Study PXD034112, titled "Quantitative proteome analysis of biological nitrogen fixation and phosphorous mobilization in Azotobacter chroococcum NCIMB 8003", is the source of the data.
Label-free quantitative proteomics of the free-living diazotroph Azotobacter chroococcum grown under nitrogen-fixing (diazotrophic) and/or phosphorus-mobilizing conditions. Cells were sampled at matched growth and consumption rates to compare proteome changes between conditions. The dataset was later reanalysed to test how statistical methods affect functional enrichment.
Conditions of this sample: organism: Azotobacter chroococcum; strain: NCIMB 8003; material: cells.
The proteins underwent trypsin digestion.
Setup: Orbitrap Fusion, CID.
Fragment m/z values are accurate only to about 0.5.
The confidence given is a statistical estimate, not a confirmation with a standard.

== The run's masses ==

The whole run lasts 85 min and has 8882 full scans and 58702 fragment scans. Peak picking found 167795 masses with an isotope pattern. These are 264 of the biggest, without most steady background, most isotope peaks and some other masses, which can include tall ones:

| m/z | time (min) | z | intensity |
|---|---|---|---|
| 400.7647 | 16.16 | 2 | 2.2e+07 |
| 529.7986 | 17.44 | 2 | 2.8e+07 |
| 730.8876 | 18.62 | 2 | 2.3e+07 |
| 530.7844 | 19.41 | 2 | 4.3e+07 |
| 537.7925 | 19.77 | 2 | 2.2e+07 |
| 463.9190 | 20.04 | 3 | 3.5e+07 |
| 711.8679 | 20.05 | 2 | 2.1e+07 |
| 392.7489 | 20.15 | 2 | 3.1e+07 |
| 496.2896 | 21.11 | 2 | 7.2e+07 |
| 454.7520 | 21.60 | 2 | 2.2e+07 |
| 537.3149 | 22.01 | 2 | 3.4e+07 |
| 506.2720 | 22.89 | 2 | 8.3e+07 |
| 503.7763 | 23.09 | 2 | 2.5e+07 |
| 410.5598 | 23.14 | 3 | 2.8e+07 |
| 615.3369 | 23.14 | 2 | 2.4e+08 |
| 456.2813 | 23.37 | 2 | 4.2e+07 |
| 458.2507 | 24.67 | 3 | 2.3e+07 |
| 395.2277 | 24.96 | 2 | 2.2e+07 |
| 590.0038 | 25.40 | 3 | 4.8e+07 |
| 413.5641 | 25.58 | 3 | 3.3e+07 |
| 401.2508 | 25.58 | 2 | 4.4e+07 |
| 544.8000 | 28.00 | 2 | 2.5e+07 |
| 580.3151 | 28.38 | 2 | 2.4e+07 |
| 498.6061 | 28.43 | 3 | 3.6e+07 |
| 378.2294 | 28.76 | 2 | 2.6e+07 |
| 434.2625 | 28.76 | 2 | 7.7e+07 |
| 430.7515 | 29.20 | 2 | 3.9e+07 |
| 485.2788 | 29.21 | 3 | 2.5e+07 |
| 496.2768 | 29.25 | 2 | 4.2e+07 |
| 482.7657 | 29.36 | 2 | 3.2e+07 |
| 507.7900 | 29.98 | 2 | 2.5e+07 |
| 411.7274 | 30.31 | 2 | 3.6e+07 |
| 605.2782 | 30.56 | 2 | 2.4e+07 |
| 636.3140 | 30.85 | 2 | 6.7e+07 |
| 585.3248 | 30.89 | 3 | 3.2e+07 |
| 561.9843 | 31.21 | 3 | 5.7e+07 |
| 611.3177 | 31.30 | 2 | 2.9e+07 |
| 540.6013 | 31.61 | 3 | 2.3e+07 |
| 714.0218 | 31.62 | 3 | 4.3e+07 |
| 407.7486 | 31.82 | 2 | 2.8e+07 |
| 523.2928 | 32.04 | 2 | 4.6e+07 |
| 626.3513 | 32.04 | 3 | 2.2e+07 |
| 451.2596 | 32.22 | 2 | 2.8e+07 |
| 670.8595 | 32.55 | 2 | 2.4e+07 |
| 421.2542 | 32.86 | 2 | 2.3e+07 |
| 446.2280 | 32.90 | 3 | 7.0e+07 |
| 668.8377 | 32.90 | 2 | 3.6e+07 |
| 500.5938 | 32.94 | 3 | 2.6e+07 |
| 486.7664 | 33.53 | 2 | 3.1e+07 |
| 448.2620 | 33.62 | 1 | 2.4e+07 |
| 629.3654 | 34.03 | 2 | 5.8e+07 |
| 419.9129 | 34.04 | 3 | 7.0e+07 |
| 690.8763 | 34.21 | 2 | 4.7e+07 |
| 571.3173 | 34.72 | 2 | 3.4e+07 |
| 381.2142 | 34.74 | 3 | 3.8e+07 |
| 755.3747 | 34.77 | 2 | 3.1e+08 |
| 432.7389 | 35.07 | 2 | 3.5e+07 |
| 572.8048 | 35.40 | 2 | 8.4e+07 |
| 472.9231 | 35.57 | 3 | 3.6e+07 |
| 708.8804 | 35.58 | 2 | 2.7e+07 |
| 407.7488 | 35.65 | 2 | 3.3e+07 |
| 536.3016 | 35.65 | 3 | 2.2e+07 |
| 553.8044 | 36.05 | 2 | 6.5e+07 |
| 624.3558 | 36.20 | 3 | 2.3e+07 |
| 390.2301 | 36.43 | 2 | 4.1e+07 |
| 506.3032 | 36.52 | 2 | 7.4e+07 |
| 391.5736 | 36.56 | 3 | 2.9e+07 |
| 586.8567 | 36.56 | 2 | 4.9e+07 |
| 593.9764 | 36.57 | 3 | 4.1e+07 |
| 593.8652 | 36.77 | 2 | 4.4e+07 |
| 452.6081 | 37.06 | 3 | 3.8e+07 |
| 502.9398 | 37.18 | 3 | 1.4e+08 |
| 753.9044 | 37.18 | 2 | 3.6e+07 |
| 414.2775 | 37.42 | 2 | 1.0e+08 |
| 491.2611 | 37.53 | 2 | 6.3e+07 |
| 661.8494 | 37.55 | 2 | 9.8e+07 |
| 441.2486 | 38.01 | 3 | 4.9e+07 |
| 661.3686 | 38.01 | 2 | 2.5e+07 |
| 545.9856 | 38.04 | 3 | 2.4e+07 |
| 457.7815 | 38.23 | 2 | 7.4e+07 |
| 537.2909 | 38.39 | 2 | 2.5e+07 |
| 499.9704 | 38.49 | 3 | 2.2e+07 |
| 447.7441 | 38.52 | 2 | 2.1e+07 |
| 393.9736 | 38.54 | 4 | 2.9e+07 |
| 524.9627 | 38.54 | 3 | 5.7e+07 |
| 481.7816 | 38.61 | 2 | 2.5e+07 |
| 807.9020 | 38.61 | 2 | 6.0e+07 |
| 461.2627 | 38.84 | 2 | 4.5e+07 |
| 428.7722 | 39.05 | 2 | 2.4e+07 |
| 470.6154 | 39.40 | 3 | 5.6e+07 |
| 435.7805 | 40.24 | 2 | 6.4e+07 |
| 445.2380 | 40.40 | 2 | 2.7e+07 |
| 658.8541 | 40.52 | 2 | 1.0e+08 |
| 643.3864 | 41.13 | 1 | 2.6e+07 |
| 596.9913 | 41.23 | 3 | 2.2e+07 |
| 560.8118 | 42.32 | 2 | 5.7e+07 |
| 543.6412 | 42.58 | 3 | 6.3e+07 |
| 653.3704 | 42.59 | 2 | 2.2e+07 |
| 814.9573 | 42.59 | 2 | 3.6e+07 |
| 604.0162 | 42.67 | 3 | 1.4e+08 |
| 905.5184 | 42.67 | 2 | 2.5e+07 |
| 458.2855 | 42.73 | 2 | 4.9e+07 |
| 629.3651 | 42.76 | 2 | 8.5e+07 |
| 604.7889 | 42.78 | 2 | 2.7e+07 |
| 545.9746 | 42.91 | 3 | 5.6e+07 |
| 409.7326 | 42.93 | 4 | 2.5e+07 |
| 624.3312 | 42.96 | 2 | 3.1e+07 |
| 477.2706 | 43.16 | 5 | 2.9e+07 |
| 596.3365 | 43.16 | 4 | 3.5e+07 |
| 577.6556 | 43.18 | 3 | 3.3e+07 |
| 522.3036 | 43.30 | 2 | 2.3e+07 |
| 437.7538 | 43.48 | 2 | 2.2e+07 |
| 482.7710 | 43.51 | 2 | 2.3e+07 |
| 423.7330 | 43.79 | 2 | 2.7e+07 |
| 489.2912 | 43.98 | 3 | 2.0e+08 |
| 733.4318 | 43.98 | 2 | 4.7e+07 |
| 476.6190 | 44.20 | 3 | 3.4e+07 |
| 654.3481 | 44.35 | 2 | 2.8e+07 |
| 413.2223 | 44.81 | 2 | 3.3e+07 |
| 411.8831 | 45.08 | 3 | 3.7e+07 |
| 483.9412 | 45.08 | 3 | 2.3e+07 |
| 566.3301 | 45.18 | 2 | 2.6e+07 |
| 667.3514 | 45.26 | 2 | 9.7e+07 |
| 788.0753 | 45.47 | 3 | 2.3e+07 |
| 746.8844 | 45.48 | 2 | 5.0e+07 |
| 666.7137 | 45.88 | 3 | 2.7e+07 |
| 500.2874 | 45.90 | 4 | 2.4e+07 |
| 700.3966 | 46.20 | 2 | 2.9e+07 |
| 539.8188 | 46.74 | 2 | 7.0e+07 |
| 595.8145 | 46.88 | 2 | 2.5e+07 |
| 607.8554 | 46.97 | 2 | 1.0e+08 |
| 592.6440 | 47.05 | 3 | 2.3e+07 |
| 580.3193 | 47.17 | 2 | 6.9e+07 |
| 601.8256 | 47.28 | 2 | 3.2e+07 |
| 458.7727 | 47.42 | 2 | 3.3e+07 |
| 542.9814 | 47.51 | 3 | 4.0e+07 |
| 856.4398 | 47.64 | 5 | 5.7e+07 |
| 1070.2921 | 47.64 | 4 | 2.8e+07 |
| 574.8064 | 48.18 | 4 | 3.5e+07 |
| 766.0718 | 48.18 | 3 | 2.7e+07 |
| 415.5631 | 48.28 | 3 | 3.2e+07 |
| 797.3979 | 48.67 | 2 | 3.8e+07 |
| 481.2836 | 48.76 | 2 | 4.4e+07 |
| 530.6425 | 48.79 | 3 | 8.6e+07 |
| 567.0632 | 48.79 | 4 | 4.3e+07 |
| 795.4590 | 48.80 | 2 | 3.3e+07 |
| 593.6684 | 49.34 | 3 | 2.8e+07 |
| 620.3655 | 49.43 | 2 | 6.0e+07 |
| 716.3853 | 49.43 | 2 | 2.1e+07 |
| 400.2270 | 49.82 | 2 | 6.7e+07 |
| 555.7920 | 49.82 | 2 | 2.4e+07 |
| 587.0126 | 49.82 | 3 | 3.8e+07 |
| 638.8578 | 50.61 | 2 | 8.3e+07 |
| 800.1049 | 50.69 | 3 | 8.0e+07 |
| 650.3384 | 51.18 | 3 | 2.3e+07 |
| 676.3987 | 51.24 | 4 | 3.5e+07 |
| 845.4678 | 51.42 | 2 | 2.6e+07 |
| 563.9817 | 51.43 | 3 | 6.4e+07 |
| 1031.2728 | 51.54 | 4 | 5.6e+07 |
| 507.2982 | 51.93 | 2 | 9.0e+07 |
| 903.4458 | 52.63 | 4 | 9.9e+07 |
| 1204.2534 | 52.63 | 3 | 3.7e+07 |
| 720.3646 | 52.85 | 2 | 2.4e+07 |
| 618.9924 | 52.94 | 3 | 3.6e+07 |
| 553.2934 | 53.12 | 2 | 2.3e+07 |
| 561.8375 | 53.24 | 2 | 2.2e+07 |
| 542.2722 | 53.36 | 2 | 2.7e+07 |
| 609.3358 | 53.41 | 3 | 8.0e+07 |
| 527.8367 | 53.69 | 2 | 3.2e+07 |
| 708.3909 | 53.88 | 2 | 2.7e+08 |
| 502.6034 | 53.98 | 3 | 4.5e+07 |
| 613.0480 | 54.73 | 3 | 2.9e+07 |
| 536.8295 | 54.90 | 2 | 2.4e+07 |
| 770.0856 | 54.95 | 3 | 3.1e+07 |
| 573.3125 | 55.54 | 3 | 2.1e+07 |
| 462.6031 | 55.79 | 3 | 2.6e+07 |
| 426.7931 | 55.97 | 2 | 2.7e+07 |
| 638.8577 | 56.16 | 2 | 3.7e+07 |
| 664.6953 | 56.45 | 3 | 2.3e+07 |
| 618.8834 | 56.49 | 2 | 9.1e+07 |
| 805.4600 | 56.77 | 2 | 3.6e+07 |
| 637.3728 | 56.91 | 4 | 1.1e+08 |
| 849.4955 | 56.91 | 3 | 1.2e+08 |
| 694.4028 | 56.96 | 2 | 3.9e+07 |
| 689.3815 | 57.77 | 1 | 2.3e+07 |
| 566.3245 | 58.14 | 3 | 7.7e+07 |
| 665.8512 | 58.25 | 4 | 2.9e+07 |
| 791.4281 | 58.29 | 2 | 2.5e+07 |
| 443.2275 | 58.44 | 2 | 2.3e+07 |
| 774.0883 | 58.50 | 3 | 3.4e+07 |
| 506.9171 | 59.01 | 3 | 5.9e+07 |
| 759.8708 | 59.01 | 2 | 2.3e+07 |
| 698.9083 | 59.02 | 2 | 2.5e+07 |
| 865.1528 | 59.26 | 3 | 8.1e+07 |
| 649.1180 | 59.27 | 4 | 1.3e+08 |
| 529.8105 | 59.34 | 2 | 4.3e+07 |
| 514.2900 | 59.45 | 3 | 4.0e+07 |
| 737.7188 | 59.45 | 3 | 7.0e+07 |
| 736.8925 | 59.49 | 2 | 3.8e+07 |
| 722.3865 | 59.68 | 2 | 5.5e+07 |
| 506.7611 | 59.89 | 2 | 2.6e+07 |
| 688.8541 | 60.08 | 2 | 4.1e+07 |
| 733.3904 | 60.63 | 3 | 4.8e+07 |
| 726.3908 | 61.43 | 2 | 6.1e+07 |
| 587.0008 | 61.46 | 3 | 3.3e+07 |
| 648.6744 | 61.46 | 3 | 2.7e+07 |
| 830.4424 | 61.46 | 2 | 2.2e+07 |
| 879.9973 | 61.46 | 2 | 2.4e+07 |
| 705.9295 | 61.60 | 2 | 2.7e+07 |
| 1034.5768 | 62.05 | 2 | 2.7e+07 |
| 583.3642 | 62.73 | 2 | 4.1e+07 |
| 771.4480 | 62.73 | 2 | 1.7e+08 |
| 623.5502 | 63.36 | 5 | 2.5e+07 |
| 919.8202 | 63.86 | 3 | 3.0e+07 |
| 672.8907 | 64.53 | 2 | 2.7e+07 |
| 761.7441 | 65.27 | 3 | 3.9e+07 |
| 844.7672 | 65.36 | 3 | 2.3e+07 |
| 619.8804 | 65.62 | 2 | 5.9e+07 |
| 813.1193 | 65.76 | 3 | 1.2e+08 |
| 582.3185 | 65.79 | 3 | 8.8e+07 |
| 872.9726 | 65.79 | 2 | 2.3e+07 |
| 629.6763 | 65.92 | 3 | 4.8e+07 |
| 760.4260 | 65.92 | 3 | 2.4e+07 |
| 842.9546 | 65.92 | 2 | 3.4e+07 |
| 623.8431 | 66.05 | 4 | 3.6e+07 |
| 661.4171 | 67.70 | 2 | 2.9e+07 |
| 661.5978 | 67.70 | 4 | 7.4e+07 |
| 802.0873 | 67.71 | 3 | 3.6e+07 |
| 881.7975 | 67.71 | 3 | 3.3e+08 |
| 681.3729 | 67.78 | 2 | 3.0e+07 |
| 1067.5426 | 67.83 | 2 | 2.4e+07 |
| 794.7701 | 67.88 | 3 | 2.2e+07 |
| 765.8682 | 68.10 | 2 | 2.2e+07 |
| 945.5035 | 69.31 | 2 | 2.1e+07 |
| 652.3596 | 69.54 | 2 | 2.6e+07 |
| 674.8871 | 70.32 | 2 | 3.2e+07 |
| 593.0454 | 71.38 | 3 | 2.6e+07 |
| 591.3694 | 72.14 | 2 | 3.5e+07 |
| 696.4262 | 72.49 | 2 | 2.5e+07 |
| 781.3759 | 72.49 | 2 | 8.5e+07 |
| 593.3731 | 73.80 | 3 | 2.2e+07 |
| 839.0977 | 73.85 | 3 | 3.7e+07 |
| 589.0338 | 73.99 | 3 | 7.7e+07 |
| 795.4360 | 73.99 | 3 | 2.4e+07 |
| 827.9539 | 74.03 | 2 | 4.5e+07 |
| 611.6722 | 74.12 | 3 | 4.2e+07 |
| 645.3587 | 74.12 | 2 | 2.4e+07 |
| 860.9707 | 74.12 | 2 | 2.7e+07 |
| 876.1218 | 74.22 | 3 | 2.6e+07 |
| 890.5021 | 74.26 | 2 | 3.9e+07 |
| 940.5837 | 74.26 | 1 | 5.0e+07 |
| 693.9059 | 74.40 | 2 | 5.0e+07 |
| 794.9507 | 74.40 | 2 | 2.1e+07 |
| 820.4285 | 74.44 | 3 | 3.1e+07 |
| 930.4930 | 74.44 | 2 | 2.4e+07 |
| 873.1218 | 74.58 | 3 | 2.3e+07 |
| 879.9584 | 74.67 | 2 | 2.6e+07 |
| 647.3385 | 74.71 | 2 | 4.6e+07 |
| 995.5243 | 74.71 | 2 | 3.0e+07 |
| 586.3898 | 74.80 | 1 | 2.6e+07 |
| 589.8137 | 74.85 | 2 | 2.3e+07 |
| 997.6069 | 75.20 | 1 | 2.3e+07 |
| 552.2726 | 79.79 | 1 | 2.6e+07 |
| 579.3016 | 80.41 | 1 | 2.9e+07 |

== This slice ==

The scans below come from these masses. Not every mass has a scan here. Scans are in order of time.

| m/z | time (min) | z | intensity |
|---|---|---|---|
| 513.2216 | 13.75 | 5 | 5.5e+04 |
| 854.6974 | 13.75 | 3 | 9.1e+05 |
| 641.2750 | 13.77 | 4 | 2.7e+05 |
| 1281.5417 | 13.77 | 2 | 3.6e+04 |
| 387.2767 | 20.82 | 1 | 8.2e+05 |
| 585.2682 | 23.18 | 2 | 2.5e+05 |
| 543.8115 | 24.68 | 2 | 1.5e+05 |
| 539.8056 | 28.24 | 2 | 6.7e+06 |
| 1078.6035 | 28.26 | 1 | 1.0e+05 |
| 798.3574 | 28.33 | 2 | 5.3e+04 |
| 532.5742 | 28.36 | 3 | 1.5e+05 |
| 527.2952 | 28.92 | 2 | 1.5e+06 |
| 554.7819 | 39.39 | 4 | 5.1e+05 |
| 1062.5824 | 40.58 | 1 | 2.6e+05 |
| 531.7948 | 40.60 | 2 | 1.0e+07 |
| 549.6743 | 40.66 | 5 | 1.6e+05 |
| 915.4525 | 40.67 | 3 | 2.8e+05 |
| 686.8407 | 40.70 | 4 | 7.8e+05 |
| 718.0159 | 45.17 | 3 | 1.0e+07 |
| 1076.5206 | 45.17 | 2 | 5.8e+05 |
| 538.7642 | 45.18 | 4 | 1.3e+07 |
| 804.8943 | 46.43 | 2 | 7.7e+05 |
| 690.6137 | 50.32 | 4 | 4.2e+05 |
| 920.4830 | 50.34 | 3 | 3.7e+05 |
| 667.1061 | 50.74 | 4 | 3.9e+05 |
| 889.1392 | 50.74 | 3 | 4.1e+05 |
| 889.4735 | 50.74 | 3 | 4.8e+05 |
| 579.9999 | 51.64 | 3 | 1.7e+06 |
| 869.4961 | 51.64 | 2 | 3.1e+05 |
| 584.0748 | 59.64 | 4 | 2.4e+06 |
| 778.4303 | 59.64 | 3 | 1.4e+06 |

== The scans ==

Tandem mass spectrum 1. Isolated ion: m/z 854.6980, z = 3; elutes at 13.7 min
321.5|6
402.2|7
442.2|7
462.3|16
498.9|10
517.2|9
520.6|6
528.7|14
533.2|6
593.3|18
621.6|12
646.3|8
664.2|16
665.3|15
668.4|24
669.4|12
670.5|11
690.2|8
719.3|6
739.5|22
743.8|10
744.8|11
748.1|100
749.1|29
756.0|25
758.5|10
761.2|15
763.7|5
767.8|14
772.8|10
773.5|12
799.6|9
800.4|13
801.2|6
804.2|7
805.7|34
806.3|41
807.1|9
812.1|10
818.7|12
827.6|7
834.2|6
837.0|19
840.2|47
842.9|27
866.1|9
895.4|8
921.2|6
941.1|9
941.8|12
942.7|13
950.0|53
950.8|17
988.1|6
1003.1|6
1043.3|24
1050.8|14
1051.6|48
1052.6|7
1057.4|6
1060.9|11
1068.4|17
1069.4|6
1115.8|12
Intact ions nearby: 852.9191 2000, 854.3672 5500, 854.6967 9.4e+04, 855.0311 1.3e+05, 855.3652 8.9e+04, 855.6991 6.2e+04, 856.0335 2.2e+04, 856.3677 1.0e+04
Sequences that fit:
- RERPEHGGHEGHDSDSDSDKADE [high, 99%]
Fragment annotation:
| m/z | ion |
|---|---|
| 462.3 | y4 |
| 664.2 | y6 |
| 1068.4 | y10 |
| 1060.9 | y20(2+) |
| 442.2 | b3 |
| 668.4 | b5 |
| 593.3 | b10(2+) |
| 690.2 | b12(2+) |
| 748.1 | b13(2+) |
| 950.0 | b17(2+) |
| 646.3 | y6-H2O |
| 761.2 | y7-H2O |
| 840.2 | b15-H2O(2+) |
| 941.1 | b17-H2O(2+) |
| 805.7 | b6 or b22(3+) |
| 669.4 | b5 iso1 |
| 1069.4 | y10 iso1 |

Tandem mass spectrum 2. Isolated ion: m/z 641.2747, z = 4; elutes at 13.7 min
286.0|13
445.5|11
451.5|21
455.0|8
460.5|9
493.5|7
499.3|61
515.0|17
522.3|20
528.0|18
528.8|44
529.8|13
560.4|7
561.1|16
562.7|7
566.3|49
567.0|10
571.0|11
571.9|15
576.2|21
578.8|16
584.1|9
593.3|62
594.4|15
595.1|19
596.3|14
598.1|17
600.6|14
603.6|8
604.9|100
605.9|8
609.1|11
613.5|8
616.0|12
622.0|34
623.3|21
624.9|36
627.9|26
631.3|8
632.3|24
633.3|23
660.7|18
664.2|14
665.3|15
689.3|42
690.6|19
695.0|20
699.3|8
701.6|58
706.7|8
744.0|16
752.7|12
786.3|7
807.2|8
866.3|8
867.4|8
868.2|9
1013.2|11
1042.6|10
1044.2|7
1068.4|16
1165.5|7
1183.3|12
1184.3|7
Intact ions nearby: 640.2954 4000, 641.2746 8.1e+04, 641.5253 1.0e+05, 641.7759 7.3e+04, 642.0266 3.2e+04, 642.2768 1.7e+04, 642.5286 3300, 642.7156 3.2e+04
The same neutral mass as scan 1, in a different charge state and at about the same time. Recurring here: that scan's b10(2+), b12(2+), y6 and y10.
Sequences that fit:
- RERPEHGGHEGHDSDSDSDKADE [high, 99%]
Fragment annotation:
| m/z | ion |
|---|---|
| 664.2 | y6 |
| 866.3 | y8 |
| 1068.4 | y10 |
| 1183.3 | y11 |
| 660.7 | y12(2+) |
| 689.3 | y13(2+) |
| 632.3 | y18(3+) |
| 286.0 | b2 |
| 528.8 | b9(2+) |
| 593.3 | b10(2+) |
| 622.0 | b11(2+) |
| 690.6 | b12(2+) |
| 499.3 | b13(3+) |
| 566.3 | b15(3+) |
| 1165.5 | y11-H2O |
| 1184.3 | y11 iso1 |

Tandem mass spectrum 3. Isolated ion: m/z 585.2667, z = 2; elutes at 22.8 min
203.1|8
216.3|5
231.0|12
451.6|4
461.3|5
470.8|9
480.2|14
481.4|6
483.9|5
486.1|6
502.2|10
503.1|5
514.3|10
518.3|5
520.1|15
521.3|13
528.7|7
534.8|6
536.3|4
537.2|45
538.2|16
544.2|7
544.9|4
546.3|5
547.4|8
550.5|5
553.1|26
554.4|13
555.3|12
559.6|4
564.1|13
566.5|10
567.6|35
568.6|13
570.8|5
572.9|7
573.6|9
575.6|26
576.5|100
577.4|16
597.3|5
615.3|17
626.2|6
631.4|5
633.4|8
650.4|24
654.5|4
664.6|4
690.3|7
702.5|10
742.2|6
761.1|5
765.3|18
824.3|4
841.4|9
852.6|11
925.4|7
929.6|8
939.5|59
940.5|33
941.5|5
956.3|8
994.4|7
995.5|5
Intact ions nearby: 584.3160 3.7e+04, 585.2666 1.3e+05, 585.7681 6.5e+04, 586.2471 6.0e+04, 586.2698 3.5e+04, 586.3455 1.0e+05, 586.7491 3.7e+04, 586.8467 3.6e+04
Sequences that fit:
- TESSDLGGTM(+15.99)R [high, 99%]
Fragment annotation:
| m/z | ion |
|---|---|
| 480.2 | y4 |
| 537.2 | y5 |
| 650.4 | y6 |
| 765.3 | y7 |
| 852.6 | y8 |
| 939.5 | y9 |
| 534.8 | y10(2+) |
| 231.0 | b2 |
| 520.1 | b5 |
| 690.3 | b7 |
| 502.2 | b5-H2O |
| 615.3 | b6-H2O |
| 203.1 | a2 |
| 576.5 | precursor-H2O(2+) |
| 538.2 | y5 iso1 |
| 940.5 | y9 iso1 |

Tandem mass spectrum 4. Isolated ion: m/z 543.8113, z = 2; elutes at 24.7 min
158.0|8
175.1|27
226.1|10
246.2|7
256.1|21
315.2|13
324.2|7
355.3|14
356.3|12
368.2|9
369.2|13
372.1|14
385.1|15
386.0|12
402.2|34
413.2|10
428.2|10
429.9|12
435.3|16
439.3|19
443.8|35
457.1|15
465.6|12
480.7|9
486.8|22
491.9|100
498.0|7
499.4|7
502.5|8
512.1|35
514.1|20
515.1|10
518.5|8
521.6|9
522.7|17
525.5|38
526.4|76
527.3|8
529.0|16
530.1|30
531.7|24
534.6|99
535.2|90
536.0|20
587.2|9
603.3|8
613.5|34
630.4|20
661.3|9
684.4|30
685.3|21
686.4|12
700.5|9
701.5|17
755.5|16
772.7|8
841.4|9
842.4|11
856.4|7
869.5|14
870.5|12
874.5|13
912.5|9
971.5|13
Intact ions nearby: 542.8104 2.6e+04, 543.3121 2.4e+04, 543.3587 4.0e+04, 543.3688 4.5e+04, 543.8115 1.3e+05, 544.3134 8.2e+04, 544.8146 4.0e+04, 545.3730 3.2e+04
Sequences that fit:
- SLNAAVERAR [high, 99%]
Fragment annotation:
| m/z | ion |
|---|---|
| 175.1 | y1 |
| 246.2 | y2 |
| 402.2 | y3 |
| 630.4 | y5 |
| 701.5 | y6 |
| 772.7 | y7 |
| 443.8 | y8(2+) |
| 315.2 | b3 |
| 457.1 | b5 |
| 841.4 | b8 |
| 912.5 | b9 |
| 158.0 | y1-NH3 |
| 684.4 | y6-NH3 |
| 869.5 | y8-NH3 |
| 368.2 | b4-H2O |
| 369.2 | b4-NH3 |
| 439.3 | b5-H2O |
| 534.6 | precursor-H2O(2+) |

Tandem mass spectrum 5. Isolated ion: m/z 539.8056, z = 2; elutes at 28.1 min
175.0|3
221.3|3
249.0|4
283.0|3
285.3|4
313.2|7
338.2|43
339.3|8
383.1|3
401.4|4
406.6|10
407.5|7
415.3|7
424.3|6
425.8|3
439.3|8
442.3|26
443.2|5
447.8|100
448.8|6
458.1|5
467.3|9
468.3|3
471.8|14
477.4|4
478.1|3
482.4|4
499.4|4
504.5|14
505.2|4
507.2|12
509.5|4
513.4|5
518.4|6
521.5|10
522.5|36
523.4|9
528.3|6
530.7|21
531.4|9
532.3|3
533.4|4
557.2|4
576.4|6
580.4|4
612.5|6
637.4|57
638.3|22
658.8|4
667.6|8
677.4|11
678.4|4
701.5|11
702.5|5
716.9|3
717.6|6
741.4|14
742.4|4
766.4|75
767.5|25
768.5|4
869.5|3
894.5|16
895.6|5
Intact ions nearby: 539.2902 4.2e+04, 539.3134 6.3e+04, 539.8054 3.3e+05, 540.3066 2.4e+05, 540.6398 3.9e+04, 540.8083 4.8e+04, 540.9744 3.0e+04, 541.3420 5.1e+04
Sequences that fit:
- ALKEGIEYR [high, 99%]
Fragment annotation:
| m/z | ion |
|---|---|
| 338.2 | y2 |
| 467.3 | y3 |
| 580.4 | y4 |
| 637.4 | y5 |
| 766.4 | y6 |
| 894.5 | y7 |
| 447.8 | y7(2+) |
| 504.5 | y8(2+) |
| 313.2 | b3 |
| 442.3 | b4 |
| 499.4 | b5 |
| 612.5 | b6 |
| 741.4 | b7 |
| 424.3 | b4-H2O |
| 285.3 | a3 |
| 530.7 | precursor-H2O(2+) |
| 443.2 | b4 iso1 |
| 468.3 | y3 iso1 |
| 638.3 | y5 iso1 |
| 742.4 | b7 iso1 |
| 767.5 | y6 iso1 |
| 895.6 | y7 iso1 |

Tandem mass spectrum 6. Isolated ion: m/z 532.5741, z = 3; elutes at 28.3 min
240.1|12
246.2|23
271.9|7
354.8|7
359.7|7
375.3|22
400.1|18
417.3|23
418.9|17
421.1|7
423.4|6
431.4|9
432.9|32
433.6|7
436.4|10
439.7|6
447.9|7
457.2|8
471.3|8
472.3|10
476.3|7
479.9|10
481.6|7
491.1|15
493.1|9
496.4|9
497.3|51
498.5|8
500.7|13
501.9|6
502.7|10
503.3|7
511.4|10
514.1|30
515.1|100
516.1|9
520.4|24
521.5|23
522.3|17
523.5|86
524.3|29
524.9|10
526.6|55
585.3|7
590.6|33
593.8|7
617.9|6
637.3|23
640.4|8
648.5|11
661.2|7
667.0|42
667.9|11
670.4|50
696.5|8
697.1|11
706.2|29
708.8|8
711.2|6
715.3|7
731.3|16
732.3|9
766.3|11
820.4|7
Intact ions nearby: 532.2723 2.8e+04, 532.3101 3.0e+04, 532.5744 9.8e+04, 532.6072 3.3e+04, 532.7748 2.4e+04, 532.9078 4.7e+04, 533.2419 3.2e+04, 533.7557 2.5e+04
Sequences that fit:
- QQC(+57.02)DAERADFEAR [high, 99%]
Fragment annotation:
| m/z | ion |
|---|---|
| 246.2 | y2 |
| 375.3 | y3 |
| 522.3 | y4 |
| 637.3 | y5 |
| 354.8 | y6(2+) |
| 432.9 | y7(2+) |
| 497.3 | y8(2+) |
| 590.6 | y10(2+) |
| 670.4 | y11(2+) |
| 417.3 | b3 |
| 240.1 | b2-NH3 |
| 400.1 | b3-NH3 |
| 585.3 | b5-H2O |
| 715.3 | b6-NH3 |
| 471.3 | b8-H2O(2+) |
| 667.0 | b11-H2O(2+) |
| 526.6 | precursor-H2O(3+) |

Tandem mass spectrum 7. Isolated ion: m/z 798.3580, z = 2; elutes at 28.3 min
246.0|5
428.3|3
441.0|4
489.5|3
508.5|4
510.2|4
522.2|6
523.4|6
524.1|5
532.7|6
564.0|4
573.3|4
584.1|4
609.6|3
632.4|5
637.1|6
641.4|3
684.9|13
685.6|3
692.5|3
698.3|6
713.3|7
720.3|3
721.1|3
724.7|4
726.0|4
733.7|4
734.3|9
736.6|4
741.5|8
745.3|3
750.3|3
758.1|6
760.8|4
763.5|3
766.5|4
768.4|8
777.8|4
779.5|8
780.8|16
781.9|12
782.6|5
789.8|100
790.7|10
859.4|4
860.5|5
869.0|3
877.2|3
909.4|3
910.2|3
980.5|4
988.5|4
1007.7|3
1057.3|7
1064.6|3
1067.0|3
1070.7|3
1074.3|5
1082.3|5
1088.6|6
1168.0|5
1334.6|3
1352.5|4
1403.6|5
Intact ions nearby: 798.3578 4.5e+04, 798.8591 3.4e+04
The same neutral mass as scan 6, at another charge and at about the same time. The peaks in common include scan 6's y2, y4 and y5.
Sequences that fit:
- QQC(+57.02)DAERADFEAR [fairly high, 90%]
Fragment annotation:
| m/z | ion |
|---|---|
| 246.0 | y2 |
| 522.2 | y4 |
| 637.1 | y5 |
| 532.7 | y9(2+) |
| 734.3 | y12(2+) |
| 1074.3 | b9 |
| 1057.3 | b9-NH3 |
| 1403.6 | b12-H2O |

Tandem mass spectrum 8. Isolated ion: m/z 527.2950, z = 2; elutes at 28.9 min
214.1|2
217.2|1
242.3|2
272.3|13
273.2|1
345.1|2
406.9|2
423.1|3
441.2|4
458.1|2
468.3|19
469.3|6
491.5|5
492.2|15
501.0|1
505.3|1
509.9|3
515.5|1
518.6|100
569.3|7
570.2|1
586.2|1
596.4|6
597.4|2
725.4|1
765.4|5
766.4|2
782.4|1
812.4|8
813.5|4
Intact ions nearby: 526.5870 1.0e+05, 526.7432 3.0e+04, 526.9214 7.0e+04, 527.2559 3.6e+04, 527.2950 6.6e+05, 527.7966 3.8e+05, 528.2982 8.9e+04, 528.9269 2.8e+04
Sequences that fit:
- QISEQPVPR [high, 99%]
Fragment annotation:
| m/z | ion |
|---|---|
| 272.3 | y2 |
| 468.3 | y4 |
| 596.4 | y5 |
| 812.4 | y7 |
| 441.2 | b4-NH3 |
| 569.3 | b5-NH3 |
| 765.4 | b7-NH3 |
| 518.6 | precursor-H2O(2+) |
| 469.3 | y4 iso1 |
| 570.2 | b5-NH3 iso1 |
| 597.4 | y5 iso1 |
| 766.4 | b7-NH3 iso1 |
| 813.5 | y7 iso1 |

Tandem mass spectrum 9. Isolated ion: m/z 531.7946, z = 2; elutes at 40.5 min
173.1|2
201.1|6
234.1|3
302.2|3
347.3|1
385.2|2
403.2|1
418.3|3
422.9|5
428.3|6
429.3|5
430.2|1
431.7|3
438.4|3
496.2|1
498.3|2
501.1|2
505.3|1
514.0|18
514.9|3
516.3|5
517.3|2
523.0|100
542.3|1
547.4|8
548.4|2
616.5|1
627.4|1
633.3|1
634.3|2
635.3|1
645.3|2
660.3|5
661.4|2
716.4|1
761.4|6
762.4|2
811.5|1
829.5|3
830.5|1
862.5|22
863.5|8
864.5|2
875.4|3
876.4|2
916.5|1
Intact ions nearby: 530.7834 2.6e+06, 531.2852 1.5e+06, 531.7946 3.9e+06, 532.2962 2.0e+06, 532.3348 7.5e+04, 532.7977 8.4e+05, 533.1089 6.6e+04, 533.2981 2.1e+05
Sequences that fit:
- AETTLEALSK [high, 99%]
Fragment annotation:
| m/z | ion |
|---|---|
| 234.1 | y2 |
| 347.3 | y3 |
| 418.3 | y4 |
| 547.4 | y5 |
| 660.3 | y6 |
| 761.4 | y7 |
| 862.5 | y8 |
| 431.7 | y8(2+) |
| 201.1 | b2 |
| 302.2 | b3 |
| 516.3 | b5 |
| 645.3 | b6 |
| 716.4 | b7 |
| 829.5 | b8 |
| 916.5 | b9 |
| 498.3 | b5-H2O |
| 173.1 | a2 |
| 523.0 | precursor-H2O(2+) |
| 517.3 | b5 iso1 |
| 548.4 | y5 iso1 |
| 661.4 | y6 iso1 |
| 762.4 | y7 iso1 |
| 830.5 | b8 iso1 |
| 863.5 | y8 iso1 |

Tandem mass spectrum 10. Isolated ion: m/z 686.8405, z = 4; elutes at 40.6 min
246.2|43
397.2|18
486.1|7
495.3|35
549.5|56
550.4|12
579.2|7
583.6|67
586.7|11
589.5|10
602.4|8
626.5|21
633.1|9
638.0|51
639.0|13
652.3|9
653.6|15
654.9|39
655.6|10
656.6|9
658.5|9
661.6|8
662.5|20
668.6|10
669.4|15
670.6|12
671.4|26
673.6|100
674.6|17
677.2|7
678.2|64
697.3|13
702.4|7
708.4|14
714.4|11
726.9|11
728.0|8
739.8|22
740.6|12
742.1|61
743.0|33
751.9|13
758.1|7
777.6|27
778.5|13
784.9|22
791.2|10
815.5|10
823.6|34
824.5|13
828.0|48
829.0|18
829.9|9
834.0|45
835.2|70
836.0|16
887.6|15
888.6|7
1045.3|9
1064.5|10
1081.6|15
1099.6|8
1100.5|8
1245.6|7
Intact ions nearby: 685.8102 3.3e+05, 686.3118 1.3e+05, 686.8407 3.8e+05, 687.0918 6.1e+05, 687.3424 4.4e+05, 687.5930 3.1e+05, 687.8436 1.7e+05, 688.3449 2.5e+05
Sequences that fit:
- ELGDLKENAEYHAAREQQGMVEAR [high, 99%]
Fragment annotation:
| m/z | ion |
|---|---|
| 246.2 | y2 |
| 662.5 | y6 |
| 602.4 | y10(2+) |
| 638.0 | y11(2+) |
| 673.6 | y12(2+) |
| 742.1 | y13(2+) |
| 495.3 | y13(3+) |
| 823.6 | y14(2+) |
| 549.5 | y14(3+) |
| 1045.3 | y18(2+) |
| 697.3 | y18(3+) |
| 739.8 | y19(3+) |
| 777.6 | y20(3+) |
| 835.2 | y22(3+) |
| 486.1 | b9(2+) |
| 1099.6 | b10 |
| 758.1 | b20(3+) |
| 834.0 | b22(3+) |
| 397.2 | b4-H2O |
| 1081.6 | b10-H2O |
| 1245.6 | b11-NH3 |
| 726.9 | b13-H2O(2+) |

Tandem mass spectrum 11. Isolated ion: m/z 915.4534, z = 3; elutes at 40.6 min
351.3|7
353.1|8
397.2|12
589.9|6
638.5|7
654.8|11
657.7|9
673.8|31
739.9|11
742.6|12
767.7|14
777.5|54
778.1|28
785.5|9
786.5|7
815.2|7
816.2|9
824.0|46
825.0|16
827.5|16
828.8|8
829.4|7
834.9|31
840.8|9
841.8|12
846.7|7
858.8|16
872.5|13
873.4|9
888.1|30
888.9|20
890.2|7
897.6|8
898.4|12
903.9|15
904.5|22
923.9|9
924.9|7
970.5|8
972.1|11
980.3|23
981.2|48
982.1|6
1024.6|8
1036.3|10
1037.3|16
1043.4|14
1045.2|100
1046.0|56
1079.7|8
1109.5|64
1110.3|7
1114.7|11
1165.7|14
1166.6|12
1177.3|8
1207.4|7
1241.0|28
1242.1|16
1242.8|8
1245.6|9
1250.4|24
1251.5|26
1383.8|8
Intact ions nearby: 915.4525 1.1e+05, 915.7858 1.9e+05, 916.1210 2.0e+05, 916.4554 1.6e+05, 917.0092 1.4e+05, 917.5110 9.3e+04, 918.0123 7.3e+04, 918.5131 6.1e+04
The same neutral mass as scan 10, in a different charge state and at about the same time. The peaks in common include scan 10's y12(2+), y18(2+), y19(3+), y20(3+) and y22(3+).
Sequences that fit:
- ELGDLKENAEYHAAREQQGMVEAR [fairly high, 90%]
Fragment annotation:
| m/z | ion |
|---|---|
| 673.8 | y12(2+) |
| 888.1 | y15(2+) |
| 980.3 | y17(2+) |
| 1045.2 | y18(2+) |
| 1109.5 | y19(2+) |
| 739.9 | y19(3+) |
| 1165.7 | y20(2+) |
| 777.5 | y20(3+) |
| 1251.5 | y22(2+) |
| 834.9 | y22(3+) |
| 785.5 | b7 |
| 970.5 | b9 |
| 1250.4 | b22(2+) |
| 1242.8 | y22-H2O(2+) |
| 397.2 | b4-H2O |
| 1245.6 | b11-NH3 |

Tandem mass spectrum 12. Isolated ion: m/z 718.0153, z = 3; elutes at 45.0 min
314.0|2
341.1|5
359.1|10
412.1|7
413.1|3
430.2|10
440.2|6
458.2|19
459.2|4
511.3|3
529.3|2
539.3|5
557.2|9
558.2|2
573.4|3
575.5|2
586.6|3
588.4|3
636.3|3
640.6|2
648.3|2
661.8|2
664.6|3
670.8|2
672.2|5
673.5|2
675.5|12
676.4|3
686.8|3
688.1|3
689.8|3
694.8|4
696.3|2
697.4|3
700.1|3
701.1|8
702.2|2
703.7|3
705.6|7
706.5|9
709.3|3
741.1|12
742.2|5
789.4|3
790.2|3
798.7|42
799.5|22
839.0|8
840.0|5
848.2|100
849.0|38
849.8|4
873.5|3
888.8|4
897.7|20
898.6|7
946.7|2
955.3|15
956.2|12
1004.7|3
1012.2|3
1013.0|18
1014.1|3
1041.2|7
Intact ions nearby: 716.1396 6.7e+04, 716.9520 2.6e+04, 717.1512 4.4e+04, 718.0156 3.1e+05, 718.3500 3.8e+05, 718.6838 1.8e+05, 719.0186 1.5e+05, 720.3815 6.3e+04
Sequences that fit:
- AGDDVVDAEFEEVKDSKGNK [high, 99%]
Fragment annotation:
| m/z | ion |
|---|---|
| 648.3 | y6 |
| 1004.7 | y9 |
| 705.6 | y12(2+) |
| 741.1 | y13(2+) |
| 798.7 | y14(2+) |
| 848.2 | y15(2+) |
| 897.7 | y16(2+) |
| 955.3 | y17(2+) |
| 675.5 | y18(3+) |
| 359.1 | b4 |
| 458.2 | b5 |
| 557.2 | b6 |
| 672.2 | b7 |
| 341.1 | b4-H2O |
| 440.2 | b5-H2O |
| 430.2 | a5 |
| 459.2 | b5 iso1 |
| 558.2 | b6 iso1 |

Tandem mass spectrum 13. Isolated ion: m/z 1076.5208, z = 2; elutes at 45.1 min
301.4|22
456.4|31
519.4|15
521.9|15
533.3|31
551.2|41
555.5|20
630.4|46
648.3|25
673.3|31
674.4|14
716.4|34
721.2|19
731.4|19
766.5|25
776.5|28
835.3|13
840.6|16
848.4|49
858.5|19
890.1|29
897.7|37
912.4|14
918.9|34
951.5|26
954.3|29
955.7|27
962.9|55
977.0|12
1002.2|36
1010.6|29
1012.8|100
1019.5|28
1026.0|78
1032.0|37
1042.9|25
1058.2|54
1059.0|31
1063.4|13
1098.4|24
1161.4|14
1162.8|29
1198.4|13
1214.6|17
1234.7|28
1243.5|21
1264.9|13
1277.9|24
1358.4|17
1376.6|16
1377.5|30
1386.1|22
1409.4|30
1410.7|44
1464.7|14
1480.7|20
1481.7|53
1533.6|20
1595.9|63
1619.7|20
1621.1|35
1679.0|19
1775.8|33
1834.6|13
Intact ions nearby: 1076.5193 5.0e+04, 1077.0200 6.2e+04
Sequences that fit:
- AGDDVVDAEFEEVKDSKGNK [high, 99%]
Fragment annotation:
| m/z | ion |
|---|---|
| 533.3 | y5 |
| 648.3 | y6 |
| 776.5 | y7 |
| 1480.7 | y13 |
| 1595.9 | y14 |
| 897.7 | y16(2+) |
| 1012.8 | y18(2+) |
| 1019.5 | b10 |
| 1376.6 | b13 |
| 1619.7 | b15 |
| 1834.6 | b17 |
| 858.5 | y8-NH3 |

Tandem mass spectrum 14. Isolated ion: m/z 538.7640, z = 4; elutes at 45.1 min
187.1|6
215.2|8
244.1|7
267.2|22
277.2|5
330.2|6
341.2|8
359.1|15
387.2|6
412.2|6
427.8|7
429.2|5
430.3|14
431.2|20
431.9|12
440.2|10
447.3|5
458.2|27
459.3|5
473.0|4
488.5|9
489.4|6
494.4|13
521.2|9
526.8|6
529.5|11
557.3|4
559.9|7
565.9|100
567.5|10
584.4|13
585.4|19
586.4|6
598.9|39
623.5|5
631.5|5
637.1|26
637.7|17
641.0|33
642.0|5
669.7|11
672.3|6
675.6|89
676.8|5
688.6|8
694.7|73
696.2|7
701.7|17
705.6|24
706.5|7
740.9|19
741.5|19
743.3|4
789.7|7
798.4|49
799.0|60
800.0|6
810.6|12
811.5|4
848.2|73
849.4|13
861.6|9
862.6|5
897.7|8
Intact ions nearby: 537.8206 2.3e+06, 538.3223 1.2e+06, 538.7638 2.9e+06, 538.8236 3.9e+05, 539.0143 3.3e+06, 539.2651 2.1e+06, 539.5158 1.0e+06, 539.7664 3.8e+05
Same neutral mass as scan 12, at another charge and at about the same time. The peaks in common include that scan's b6, b7, y12(2+), y13(2+), y14(2+), y15(2+), y16(2+) and y18(3+).
Sequences that fit:
- AGDDVVDAEFEEVKDSKGNK [high, 99%]
Fragment annotation:
| m/z | ion |
|---|---|
| 267.2 | y5(2+) |
| 567.5 | y10(2+) |
| 641.0 | y11(2+) |
| 705.6 | y12(2+) |
| 740.9 | y13(2+) |
| 798.4 | y14(2+) |
| 848.2 | y15(2+) |
| 897.7 | y16(2+) |
| 598.9 | y16(3+) |
| 637.1 | y17(3+) |
| 675.6 | y18(3+) |
| 694.7 | y19(3+) |
| 359.1 | b4 |
| 458.2 | b5 |
| 557.3 | b6 |
| 672.3 | b7 |
| 743.3 | b8 |
| 810.6 | b15(2+) |
| 341.2 | b4-H2O |
| 440.2 | b5-H2O |
| 565.9 | y15(3+) or b11-H2O(2+) |
| 459.3 | b5 iso1 |

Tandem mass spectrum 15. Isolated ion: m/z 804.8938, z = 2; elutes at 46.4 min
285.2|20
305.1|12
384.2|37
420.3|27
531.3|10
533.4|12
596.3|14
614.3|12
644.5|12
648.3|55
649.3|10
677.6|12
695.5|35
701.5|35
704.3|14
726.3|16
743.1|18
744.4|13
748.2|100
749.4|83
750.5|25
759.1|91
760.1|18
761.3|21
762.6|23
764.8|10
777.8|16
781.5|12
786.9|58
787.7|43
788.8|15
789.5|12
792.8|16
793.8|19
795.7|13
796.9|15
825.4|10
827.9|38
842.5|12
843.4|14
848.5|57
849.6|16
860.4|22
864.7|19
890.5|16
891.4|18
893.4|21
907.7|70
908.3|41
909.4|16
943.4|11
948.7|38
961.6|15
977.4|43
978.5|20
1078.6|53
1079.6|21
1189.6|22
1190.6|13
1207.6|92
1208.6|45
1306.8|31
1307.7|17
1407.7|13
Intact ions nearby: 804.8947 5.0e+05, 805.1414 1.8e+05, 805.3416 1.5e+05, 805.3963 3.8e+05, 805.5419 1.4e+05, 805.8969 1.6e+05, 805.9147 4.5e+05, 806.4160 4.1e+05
Sequences that fit:
- NSTVETEVTDIDSAK [high, 99%]
Fragment annotation:
| m/z | ion |
|---|---|
| 305.1 | y3 |
| 420.3 | y4 |
| 533.4 | y5 |
| 648.3 | y6 |
| 749.4 | y7 |
| 848.5 | y8 |
| 977.4 | y9 |
| 1078.6 | y10 |
| 1207.6 | y11 |
| 1306.8 | y12 |
| 1407.7 | y13 |
| 704.3 | y13(2+) |
| 748.2 | y14(2+) |
| 531.3 | b5 |
| 761.3 | b7 |
| 860.4 | b8 |
| 961.6 | b9 |
| 1189.6 | b11 |
| 285.2 | b3-H2O |
| 384.2 | b4-H2O |
| 614.3 | b6-H2O |
| 744.4 | b7-NH3 |
| 842.5 | b8-H2O |
| 843.4 | b8-NH3 |
| 943.4 | b9-H2O |
| 649.3 | y6 iso1 |
| 750.5 | y7 iso1 |
| 849.6 | y8 iso1 |
| 978.5 | y9 iso1 |
| 1079.6 | y10 iso1 |
| 1208.6 | y11 iso1 |
| 1307.7 | y12 iso1 |

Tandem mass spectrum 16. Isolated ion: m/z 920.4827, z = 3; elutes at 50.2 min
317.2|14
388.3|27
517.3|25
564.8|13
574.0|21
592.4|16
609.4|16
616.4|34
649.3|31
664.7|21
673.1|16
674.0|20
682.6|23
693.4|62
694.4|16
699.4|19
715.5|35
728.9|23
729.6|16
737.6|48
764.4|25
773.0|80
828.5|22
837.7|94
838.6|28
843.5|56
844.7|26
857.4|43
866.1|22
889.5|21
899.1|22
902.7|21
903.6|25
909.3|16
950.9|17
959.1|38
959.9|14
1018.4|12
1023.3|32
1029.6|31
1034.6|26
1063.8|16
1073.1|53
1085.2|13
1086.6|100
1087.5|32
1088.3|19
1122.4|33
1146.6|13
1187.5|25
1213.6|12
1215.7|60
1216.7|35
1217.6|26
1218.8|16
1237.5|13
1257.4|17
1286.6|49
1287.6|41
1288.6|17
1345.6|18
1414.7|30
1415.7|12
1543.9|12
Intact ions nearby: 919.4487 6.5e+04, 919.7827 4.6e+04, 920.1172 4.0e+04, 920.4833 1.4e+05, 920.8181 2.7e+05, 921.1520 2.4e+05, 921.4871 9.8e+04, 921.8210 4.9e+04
Sequences that fit:
- LRQGHTPVEQAQQAEGWQVVEAAAR [high, 99%]
Fragment annotation:
| m/z | ion |
|---|---|
| 317.2 | y3 |
| 388.3 | y4 |
| 517.3 | y5 |
| 616.4 | y6 |
| 715.5 | y7 |
| 843.5 | y8 |
| 1029.6 | y9 |
| 1086.6 | y10 |
| 1215.7 | y11 |
| 1286.6 | y12 |
| 1414.7 | y13 |
| 592.4 | b5 |
| 693.4 | b6 |
| 889.5 | b8 |
| 1018.4 | b9 |
| 1146.6 | b10 |
| 574.0 | b10(2+) |
| 609.4 | b11(2+) |
| 1345.6 | b12 |
| 737.6 | b13(2+) |
| 773.0 | b14(2+) |
| 837.7 | b15(2+) |
| 866.1 | b16(2+) |
| 959.1 | b17(2+) |
| 1023.3 | b18(2+) |
| 682.6 | b18(3+) |
| 1122.4 | b20(2+) |
| 828.5 | b15-H2O(2+) |
| 1063.8 | b19-H2O(2+) |
| 694.4 | b6 iso1 |
| 844.7 | y8 iso1 |
| 1087.5 | y10 iso1 |
| 1216.7 | y11 iso1 |
| 1287.6 | y12 iso1 |
| 1415.7 | y13 iso1 |

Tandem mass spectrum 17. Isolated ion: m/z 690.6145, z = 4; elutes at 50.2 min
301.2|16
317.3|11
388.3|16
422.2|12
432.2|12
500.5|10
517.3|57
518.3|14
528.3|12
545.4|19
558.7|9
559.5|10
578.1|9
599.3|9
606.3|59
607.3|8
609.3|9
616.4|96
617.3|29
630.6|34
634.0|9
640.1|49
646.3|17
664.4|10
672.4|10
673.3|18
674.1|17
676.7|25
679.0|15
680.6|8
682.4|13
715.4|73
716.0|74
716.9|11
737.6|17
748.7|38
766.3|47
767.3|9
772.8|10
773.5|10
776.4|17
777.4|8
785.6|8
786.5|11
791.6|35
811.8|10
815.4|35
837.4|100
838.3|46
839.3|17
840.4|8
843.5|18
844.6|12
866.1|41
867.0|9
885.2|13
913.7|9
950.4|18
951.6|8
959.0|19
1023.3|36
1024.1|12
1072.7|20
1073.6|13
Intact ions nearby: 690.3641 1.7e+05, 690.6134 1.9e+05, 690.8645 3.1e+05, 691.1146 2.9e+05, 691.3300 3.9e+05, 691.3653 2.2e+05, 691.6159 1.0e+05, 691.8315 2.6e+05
The same neutral mass as scan 16, at another charge and at about the same time. Shared peaks include scan 16's b17(2+), b18(2+), y3, y4, y5, y6, y7 and y8.
Sequences that fit:
- LRQGHTPVEQAQQAEGWQVVEAAAR [high, 99%]
Fragment annotation:
| m/z | ion |
|---|---|
| 317.3 | y3 |
| 388.3 | y4 |
| 517.3 | y5 |
| 616.4 | y6 |
| 715.4 | y7 |
| 843.5 | y8 |
| 609.3 | b11(2+) |
| 737.6 | b13(2+) |
| 837.4 | b15(2+) |
| 866.1 | b16(2+) |
| 959.0 | b17(2+) |
| 640.1 | b17(3+) |
| 1023.3 | b18(2+) |
| 1072.7 | b19(2+) |
| 748.7 | b20(3+) |
| 791.6 | b21(3+) |
| 815.4 | b22(3+) |
| 518.3 | y5 iso1 |
| 617.3 | y6 iso1 |
| 844.6 | y8 iso1 |

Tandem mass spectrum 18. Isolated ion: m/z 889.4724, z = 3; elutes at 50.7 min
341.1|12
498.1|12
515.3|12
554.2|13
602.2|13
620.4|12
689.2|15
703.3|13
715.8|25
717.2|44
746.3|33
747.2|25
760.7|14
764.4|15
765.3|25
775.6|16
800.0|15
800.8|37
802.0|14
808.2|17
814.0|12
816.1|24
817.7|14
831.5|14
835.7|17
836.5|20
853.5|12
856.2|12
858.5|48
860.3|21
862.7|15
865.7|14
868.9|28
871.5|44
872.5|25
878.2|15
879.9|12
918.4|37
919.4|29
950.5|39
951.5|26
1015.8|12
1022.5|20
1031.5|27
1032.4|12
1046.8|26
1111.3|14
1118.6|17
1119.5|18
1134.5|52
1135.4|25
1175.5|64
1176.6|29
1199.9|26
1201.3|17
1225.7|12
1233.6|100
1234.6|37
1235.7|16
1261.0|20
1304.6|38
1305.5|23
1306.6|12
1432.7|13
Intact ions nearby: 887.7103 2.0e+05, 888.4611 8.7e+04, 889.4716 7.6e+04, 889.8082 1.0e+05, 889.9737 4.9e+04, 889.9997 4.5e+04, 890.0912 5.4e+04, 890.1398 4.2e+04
Sequences that fit:
- TTRELYADALVKEGSLSQEEVQAK with an M+1 precursor [high, 99%]
Fragment annotation:
| m/z | ion |
|---|---|
| 703.3 | y6 |
| 831.5 | y7 |
| 918.4 | y8 |
| 1031.5 | y9 |
| 1118.6 | y10 |
| 1175.5 | y11 |
| 1304.6 | y12 |
| 1432.7 | y13 |
| 717.2 | y13(2+) |
| 858.5 | y16(2+) |
| 689.2 | y19(3+) |
| 764.4 | b6 |
| 950.5 | b8 |
| 1134.5 | b10 |
| 1233.6 | b11 |
| 746.3 | b13(2+) |
| 1046.8 | b19(2+) |
| 1111.3 | b20(2+) |
| 814.0 | y15-H2O(2+) |
| 341.1 | b3-H2O |
| 1032.4 | y9 iso1 |
| 1135.4 | b10 iso1 |
| 1176.6 | y11 iso1 |
| 1234.6 | b11 iso1 |
| 1305.5 | y12 iso1 |

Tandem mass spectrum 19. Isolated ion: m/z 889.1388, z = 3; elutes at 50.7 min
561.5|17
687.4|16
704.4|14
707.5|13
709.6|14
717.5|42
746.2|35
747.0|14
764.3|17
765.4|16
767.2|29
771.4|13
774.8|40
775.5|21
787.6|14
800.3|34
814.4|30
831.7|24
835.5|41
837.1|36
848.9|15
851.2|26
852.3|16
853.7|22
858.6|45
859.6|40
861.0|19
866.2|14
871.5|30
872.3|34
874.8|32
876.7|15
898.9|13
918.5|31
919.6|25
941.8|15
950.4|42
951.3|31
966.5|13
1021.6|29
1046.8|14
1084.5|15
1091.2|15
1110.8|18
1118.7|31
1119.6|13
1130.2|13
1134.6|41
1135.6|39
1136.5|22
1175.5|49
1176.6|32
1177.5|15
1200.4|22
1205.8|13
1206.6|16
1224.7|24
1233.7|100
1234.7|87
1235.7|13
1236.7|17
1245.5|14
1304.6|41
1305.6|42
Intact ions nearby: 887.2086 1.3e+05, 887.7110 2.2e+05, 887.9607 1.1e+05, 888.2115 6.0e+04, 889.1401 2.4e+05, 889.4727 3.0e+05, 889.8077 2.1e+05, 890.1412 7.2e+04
Sequences that fit:
- TTRELYADALVKEGSLSQEEVQAK [high, 99%]
Fragment annotation:
| m/z | ion |
|---|---|
| 918.5 | y8 |
| 1118.7 | y10 |
| 1175.5 | y11 |
| 1304.6 | y12 |
| 858.6 | y16(2+) |
| 835.5 | b7 |
| 950.4 | b8 |
| 1021.6 | b9 |
| 1134.6 | b10 |
| 1233.7 | b11 |
| 746.2 | b13(2+) |
| 874.8 | b16(2+) |
| 1046.8 | b19(2+) |
| 1224.7 | b22(2+) |
| 951.3 | b8 iso1 |
| 1119.6 | y10 iso1 |
| 1176.6 | y11 iso1 |
| 1234.7 | b11 iso1 |
| 1305.6 | y12 iso1 |

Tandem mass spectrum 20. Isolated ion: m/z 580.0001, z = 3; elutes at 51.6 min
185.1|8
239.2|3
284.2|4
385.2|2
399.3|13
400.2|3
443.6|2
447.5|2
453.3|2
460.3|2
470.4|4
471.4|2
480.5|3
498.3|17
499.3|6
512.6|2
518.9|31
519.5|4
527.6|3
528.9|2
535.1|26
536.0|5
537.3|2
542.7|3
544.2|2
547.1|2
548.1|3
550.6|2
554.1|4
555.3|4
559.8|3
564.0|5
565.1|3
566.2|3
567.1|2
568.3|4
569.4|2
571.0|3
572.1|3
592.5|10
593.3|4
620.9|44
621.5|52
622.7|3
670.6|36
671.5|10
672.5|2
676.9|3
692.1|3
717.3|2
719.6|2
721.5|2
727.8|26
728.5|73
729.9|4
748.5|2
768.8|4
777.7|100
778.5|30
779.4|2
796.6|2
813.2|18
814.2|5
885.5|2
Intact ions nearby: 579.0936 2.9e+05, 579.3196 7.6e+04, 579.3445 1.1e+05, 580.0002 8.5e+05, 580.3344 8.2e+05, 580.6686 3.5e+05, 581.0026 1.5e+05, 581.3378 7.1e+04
Sequences that fit:
- LAVDVGDPVRAGQTLAR [high, 99%]
Fragment annotation:
| m/z | ion |
|---|---|
| 460.3 | y4 |
| 535.1 | y10(2+) |
| 592.5 | y11(2+) |
| 620.9 | y12(2+) |
| 670.6 | y13(2+) |
| 727.8 | y14(2+) |
| 777.7 | y15(2+) |
| 518.9 | y15(3+) |
| 813.2 | y16(2+) |
| 185.1 | b2 |
| 284.2 | b3 |
| 399.3 | b4 |
| 498.3 | b5 |
| 555.3 | b6 |
| 537.3 | b6-H2O |
| 470.4 | a5 |
| 400.2 | b4 iso1 |
| 499.3 | b5 iso1 |

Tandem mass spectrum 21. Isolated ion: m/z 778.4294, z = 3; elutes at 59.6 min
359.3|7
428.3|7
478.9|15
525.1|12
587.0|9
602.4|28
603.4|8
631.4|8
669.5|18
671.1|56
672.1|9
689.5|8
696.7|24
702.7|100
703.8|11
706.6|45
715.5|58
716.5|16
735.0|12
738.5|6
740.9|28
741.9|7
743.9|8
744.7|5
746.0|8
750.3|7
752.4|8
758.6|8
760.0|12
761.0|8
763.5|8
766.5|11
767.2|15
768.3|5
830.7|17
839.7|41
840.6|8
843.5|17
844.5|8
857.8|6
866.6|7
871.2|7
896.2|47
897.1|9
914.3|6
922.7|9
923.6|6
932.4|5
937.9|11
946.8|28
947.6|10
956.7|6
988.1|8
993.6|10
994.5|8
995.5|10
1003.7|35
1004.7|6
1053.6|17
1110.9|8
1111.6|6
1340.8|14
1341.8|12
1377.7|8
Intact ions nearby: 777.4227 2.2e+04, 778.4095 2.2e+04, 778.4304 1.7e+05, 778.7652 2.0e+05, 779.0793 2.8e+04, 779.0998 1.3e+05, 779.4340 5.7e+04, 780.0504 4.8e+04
Sequences that fit:
- IDVNTLEHAPASELKLNEIAR [high, 99%]
Fragment annotation:
| m/z | ion |
|---|---|
| 359.3 | y3 |
| 602.4 | y5 |
| 715.5 | y6 |
| 843.5 | y7 |
| 956.7 | y8 |
| 478.9 | y8(2+) |
| 587.0 | y10(2+) |
| 1340.8 | y12 |
| 671.1 | y12(2+) |
| 706.6 | y13(2+) |
| 839.7 | y15(2+) |
| 896.2 | y16(2+) |
| 946.8 | y17(2+) |
| 1003.7 | y18(2+) |
| 669.5 | y18(3+) |
| 702.7 | y19(3+) |
| 1110.9 | y20(2+) |
| 740.9 | y20(3+) |
| 922.7 | b8 |
| 993.6 | b9 |
| 1377.7 | b13 |
| 689.5 | b13(2+) |
| 746.0 | b14(2+) |
| 866.6 | b16(2+) |
| 988.1 | b18(2+) |
| 830.7 | y15-H2O(2+) |
| 603.4 | y5 iso1 |
| 716.5 | y6 iso1 |
| 844.5 | y7 iso1 |
| 994.5 | b9 iso1 |
| 1341.8 | y12 iso1 |

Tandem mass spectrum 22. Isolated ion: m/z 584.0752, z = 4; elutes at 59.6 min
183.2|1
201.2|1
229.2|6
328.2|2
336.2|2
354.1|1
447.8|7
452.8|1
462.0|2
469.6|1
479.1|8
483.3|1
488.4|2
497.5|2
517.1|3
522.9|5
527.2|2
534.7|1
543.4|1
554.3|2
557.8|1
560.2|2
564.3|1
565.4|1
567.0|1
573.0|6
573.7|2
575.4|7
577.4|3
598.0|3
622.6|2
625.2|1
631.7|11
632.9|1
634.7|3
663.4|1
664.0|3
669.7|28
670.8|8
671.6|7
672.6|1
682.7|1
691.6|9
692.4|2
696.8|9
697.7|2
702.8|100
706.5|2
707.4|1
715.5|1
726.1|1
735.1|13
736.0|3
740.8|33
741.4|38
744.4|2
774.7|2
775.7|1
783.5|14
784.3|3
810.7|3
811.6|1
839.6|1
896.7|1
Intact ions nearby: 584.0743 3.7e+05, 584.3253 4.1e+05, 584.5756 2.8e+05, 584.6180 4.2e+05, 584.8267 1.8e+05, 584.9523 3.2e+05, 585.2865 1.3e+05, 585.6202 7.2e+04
Same neutral mass as scan 21, in a different charge state and at about the same time. The peaks in common include that scan's y13(2+), y18(3+), y19(3+) and y20(3+).
Sequences that fit:
- IDVNTLEHAPASELKLNEIAR [high, 99%]
Fragment annotation:
| m/z | ion |
|---|---|
| 622.6 | y11(2+) |
| 706.5 | y13(2+) |
| 631.7 | y17(3+) |
| 669.7 | y18(3+) |
| 702.8 | y19(3+) |
| 740.8 | y20(3+) |
| 497.5 | b9(2+) |
| 735.1 | y20-H2O(3+) or y20-NH3(3+) |

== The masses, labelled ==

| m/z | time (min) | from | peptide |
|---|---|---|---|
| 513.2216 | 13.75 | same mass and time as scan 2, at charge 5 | RERPEHGGHEGHDSDSDSDKADE |
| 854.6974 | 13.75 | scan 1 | RERPEHGGHEGHDSDSDSDKADE |
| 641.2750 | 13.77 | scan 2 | RERPEHGGHEGHDSDSDSDKADE |
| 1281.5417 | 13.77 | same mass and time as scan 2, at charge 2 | RERPEHGGHEGHDSDSDSDKADE |
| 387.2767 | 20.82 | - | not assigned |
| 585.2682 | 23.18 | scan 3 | TESSDLGGTM(+15.99)R |
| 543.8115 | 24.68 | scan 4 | SLNAAVERAR |
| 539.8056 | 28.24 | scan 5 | ALKEGIEYR |
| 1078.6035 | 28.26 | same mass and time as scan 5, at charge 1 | ALKEGIEYR |
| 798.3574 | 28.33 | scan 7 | QQC(+57.02)DAERADFEAR |
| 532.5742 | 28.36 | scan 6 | QQC(+57.02)DAERADFEAR |
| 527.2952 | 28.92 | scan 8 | QISEQPVPR |
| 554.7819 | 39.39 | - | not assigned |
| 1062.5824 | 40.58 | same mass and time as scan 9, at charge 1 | AETTLEALSK |
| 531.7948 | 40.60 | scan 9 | AETTLEALSK |
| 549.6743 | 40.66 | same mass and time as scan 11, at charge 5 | ELGDLKENAEYHAAREQQGMVEAR |
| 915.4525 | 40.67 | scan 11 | ELGDLKENAEYHAAREQQGMVEAR |
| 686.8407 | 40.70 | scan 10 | ELGDLKENAEYHAAREQQGMVEAR |
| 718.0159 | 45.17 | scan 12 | AGDDVVDAEFEEVKDSKGNK |
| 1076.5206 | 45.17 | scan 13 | AGDDVVDAEFEEVKDSKGNK |
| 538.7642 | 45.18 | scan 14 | AGDDVVDAEFEEVKDSKGNK |
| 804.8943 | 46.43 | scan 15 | NSTVETEVTDIDSAK |
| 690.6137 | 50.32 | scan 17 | LRQGHTPVEQAQQAEGWQVVEAAAR |
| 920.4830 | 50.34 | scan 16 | LRQGHTPVEQAQQAEGWQVVEAAAR |
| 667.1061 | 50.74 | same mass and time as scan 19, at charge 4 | TTRELYADALVKEGSLSQEEVQAK |
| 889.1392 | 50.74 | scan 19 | TTRELYADALVKEGSLSQEEVQAK |
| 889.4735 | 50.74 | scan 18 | TTRELYADALVKEGSLSQEEVQAK with an M+1 precursor |
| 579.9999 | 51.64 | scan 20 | LAVDVGDPVRAGQTLAR |
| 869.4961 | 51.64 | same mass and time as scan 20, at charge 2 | LAVDVGDPVRAGQTLAR |
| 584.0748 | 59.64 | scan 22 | IDVNTLEHAPASELKLNEIAR |
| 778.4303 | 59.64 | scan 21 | IDVNTLEHAPASELKLNEIAR |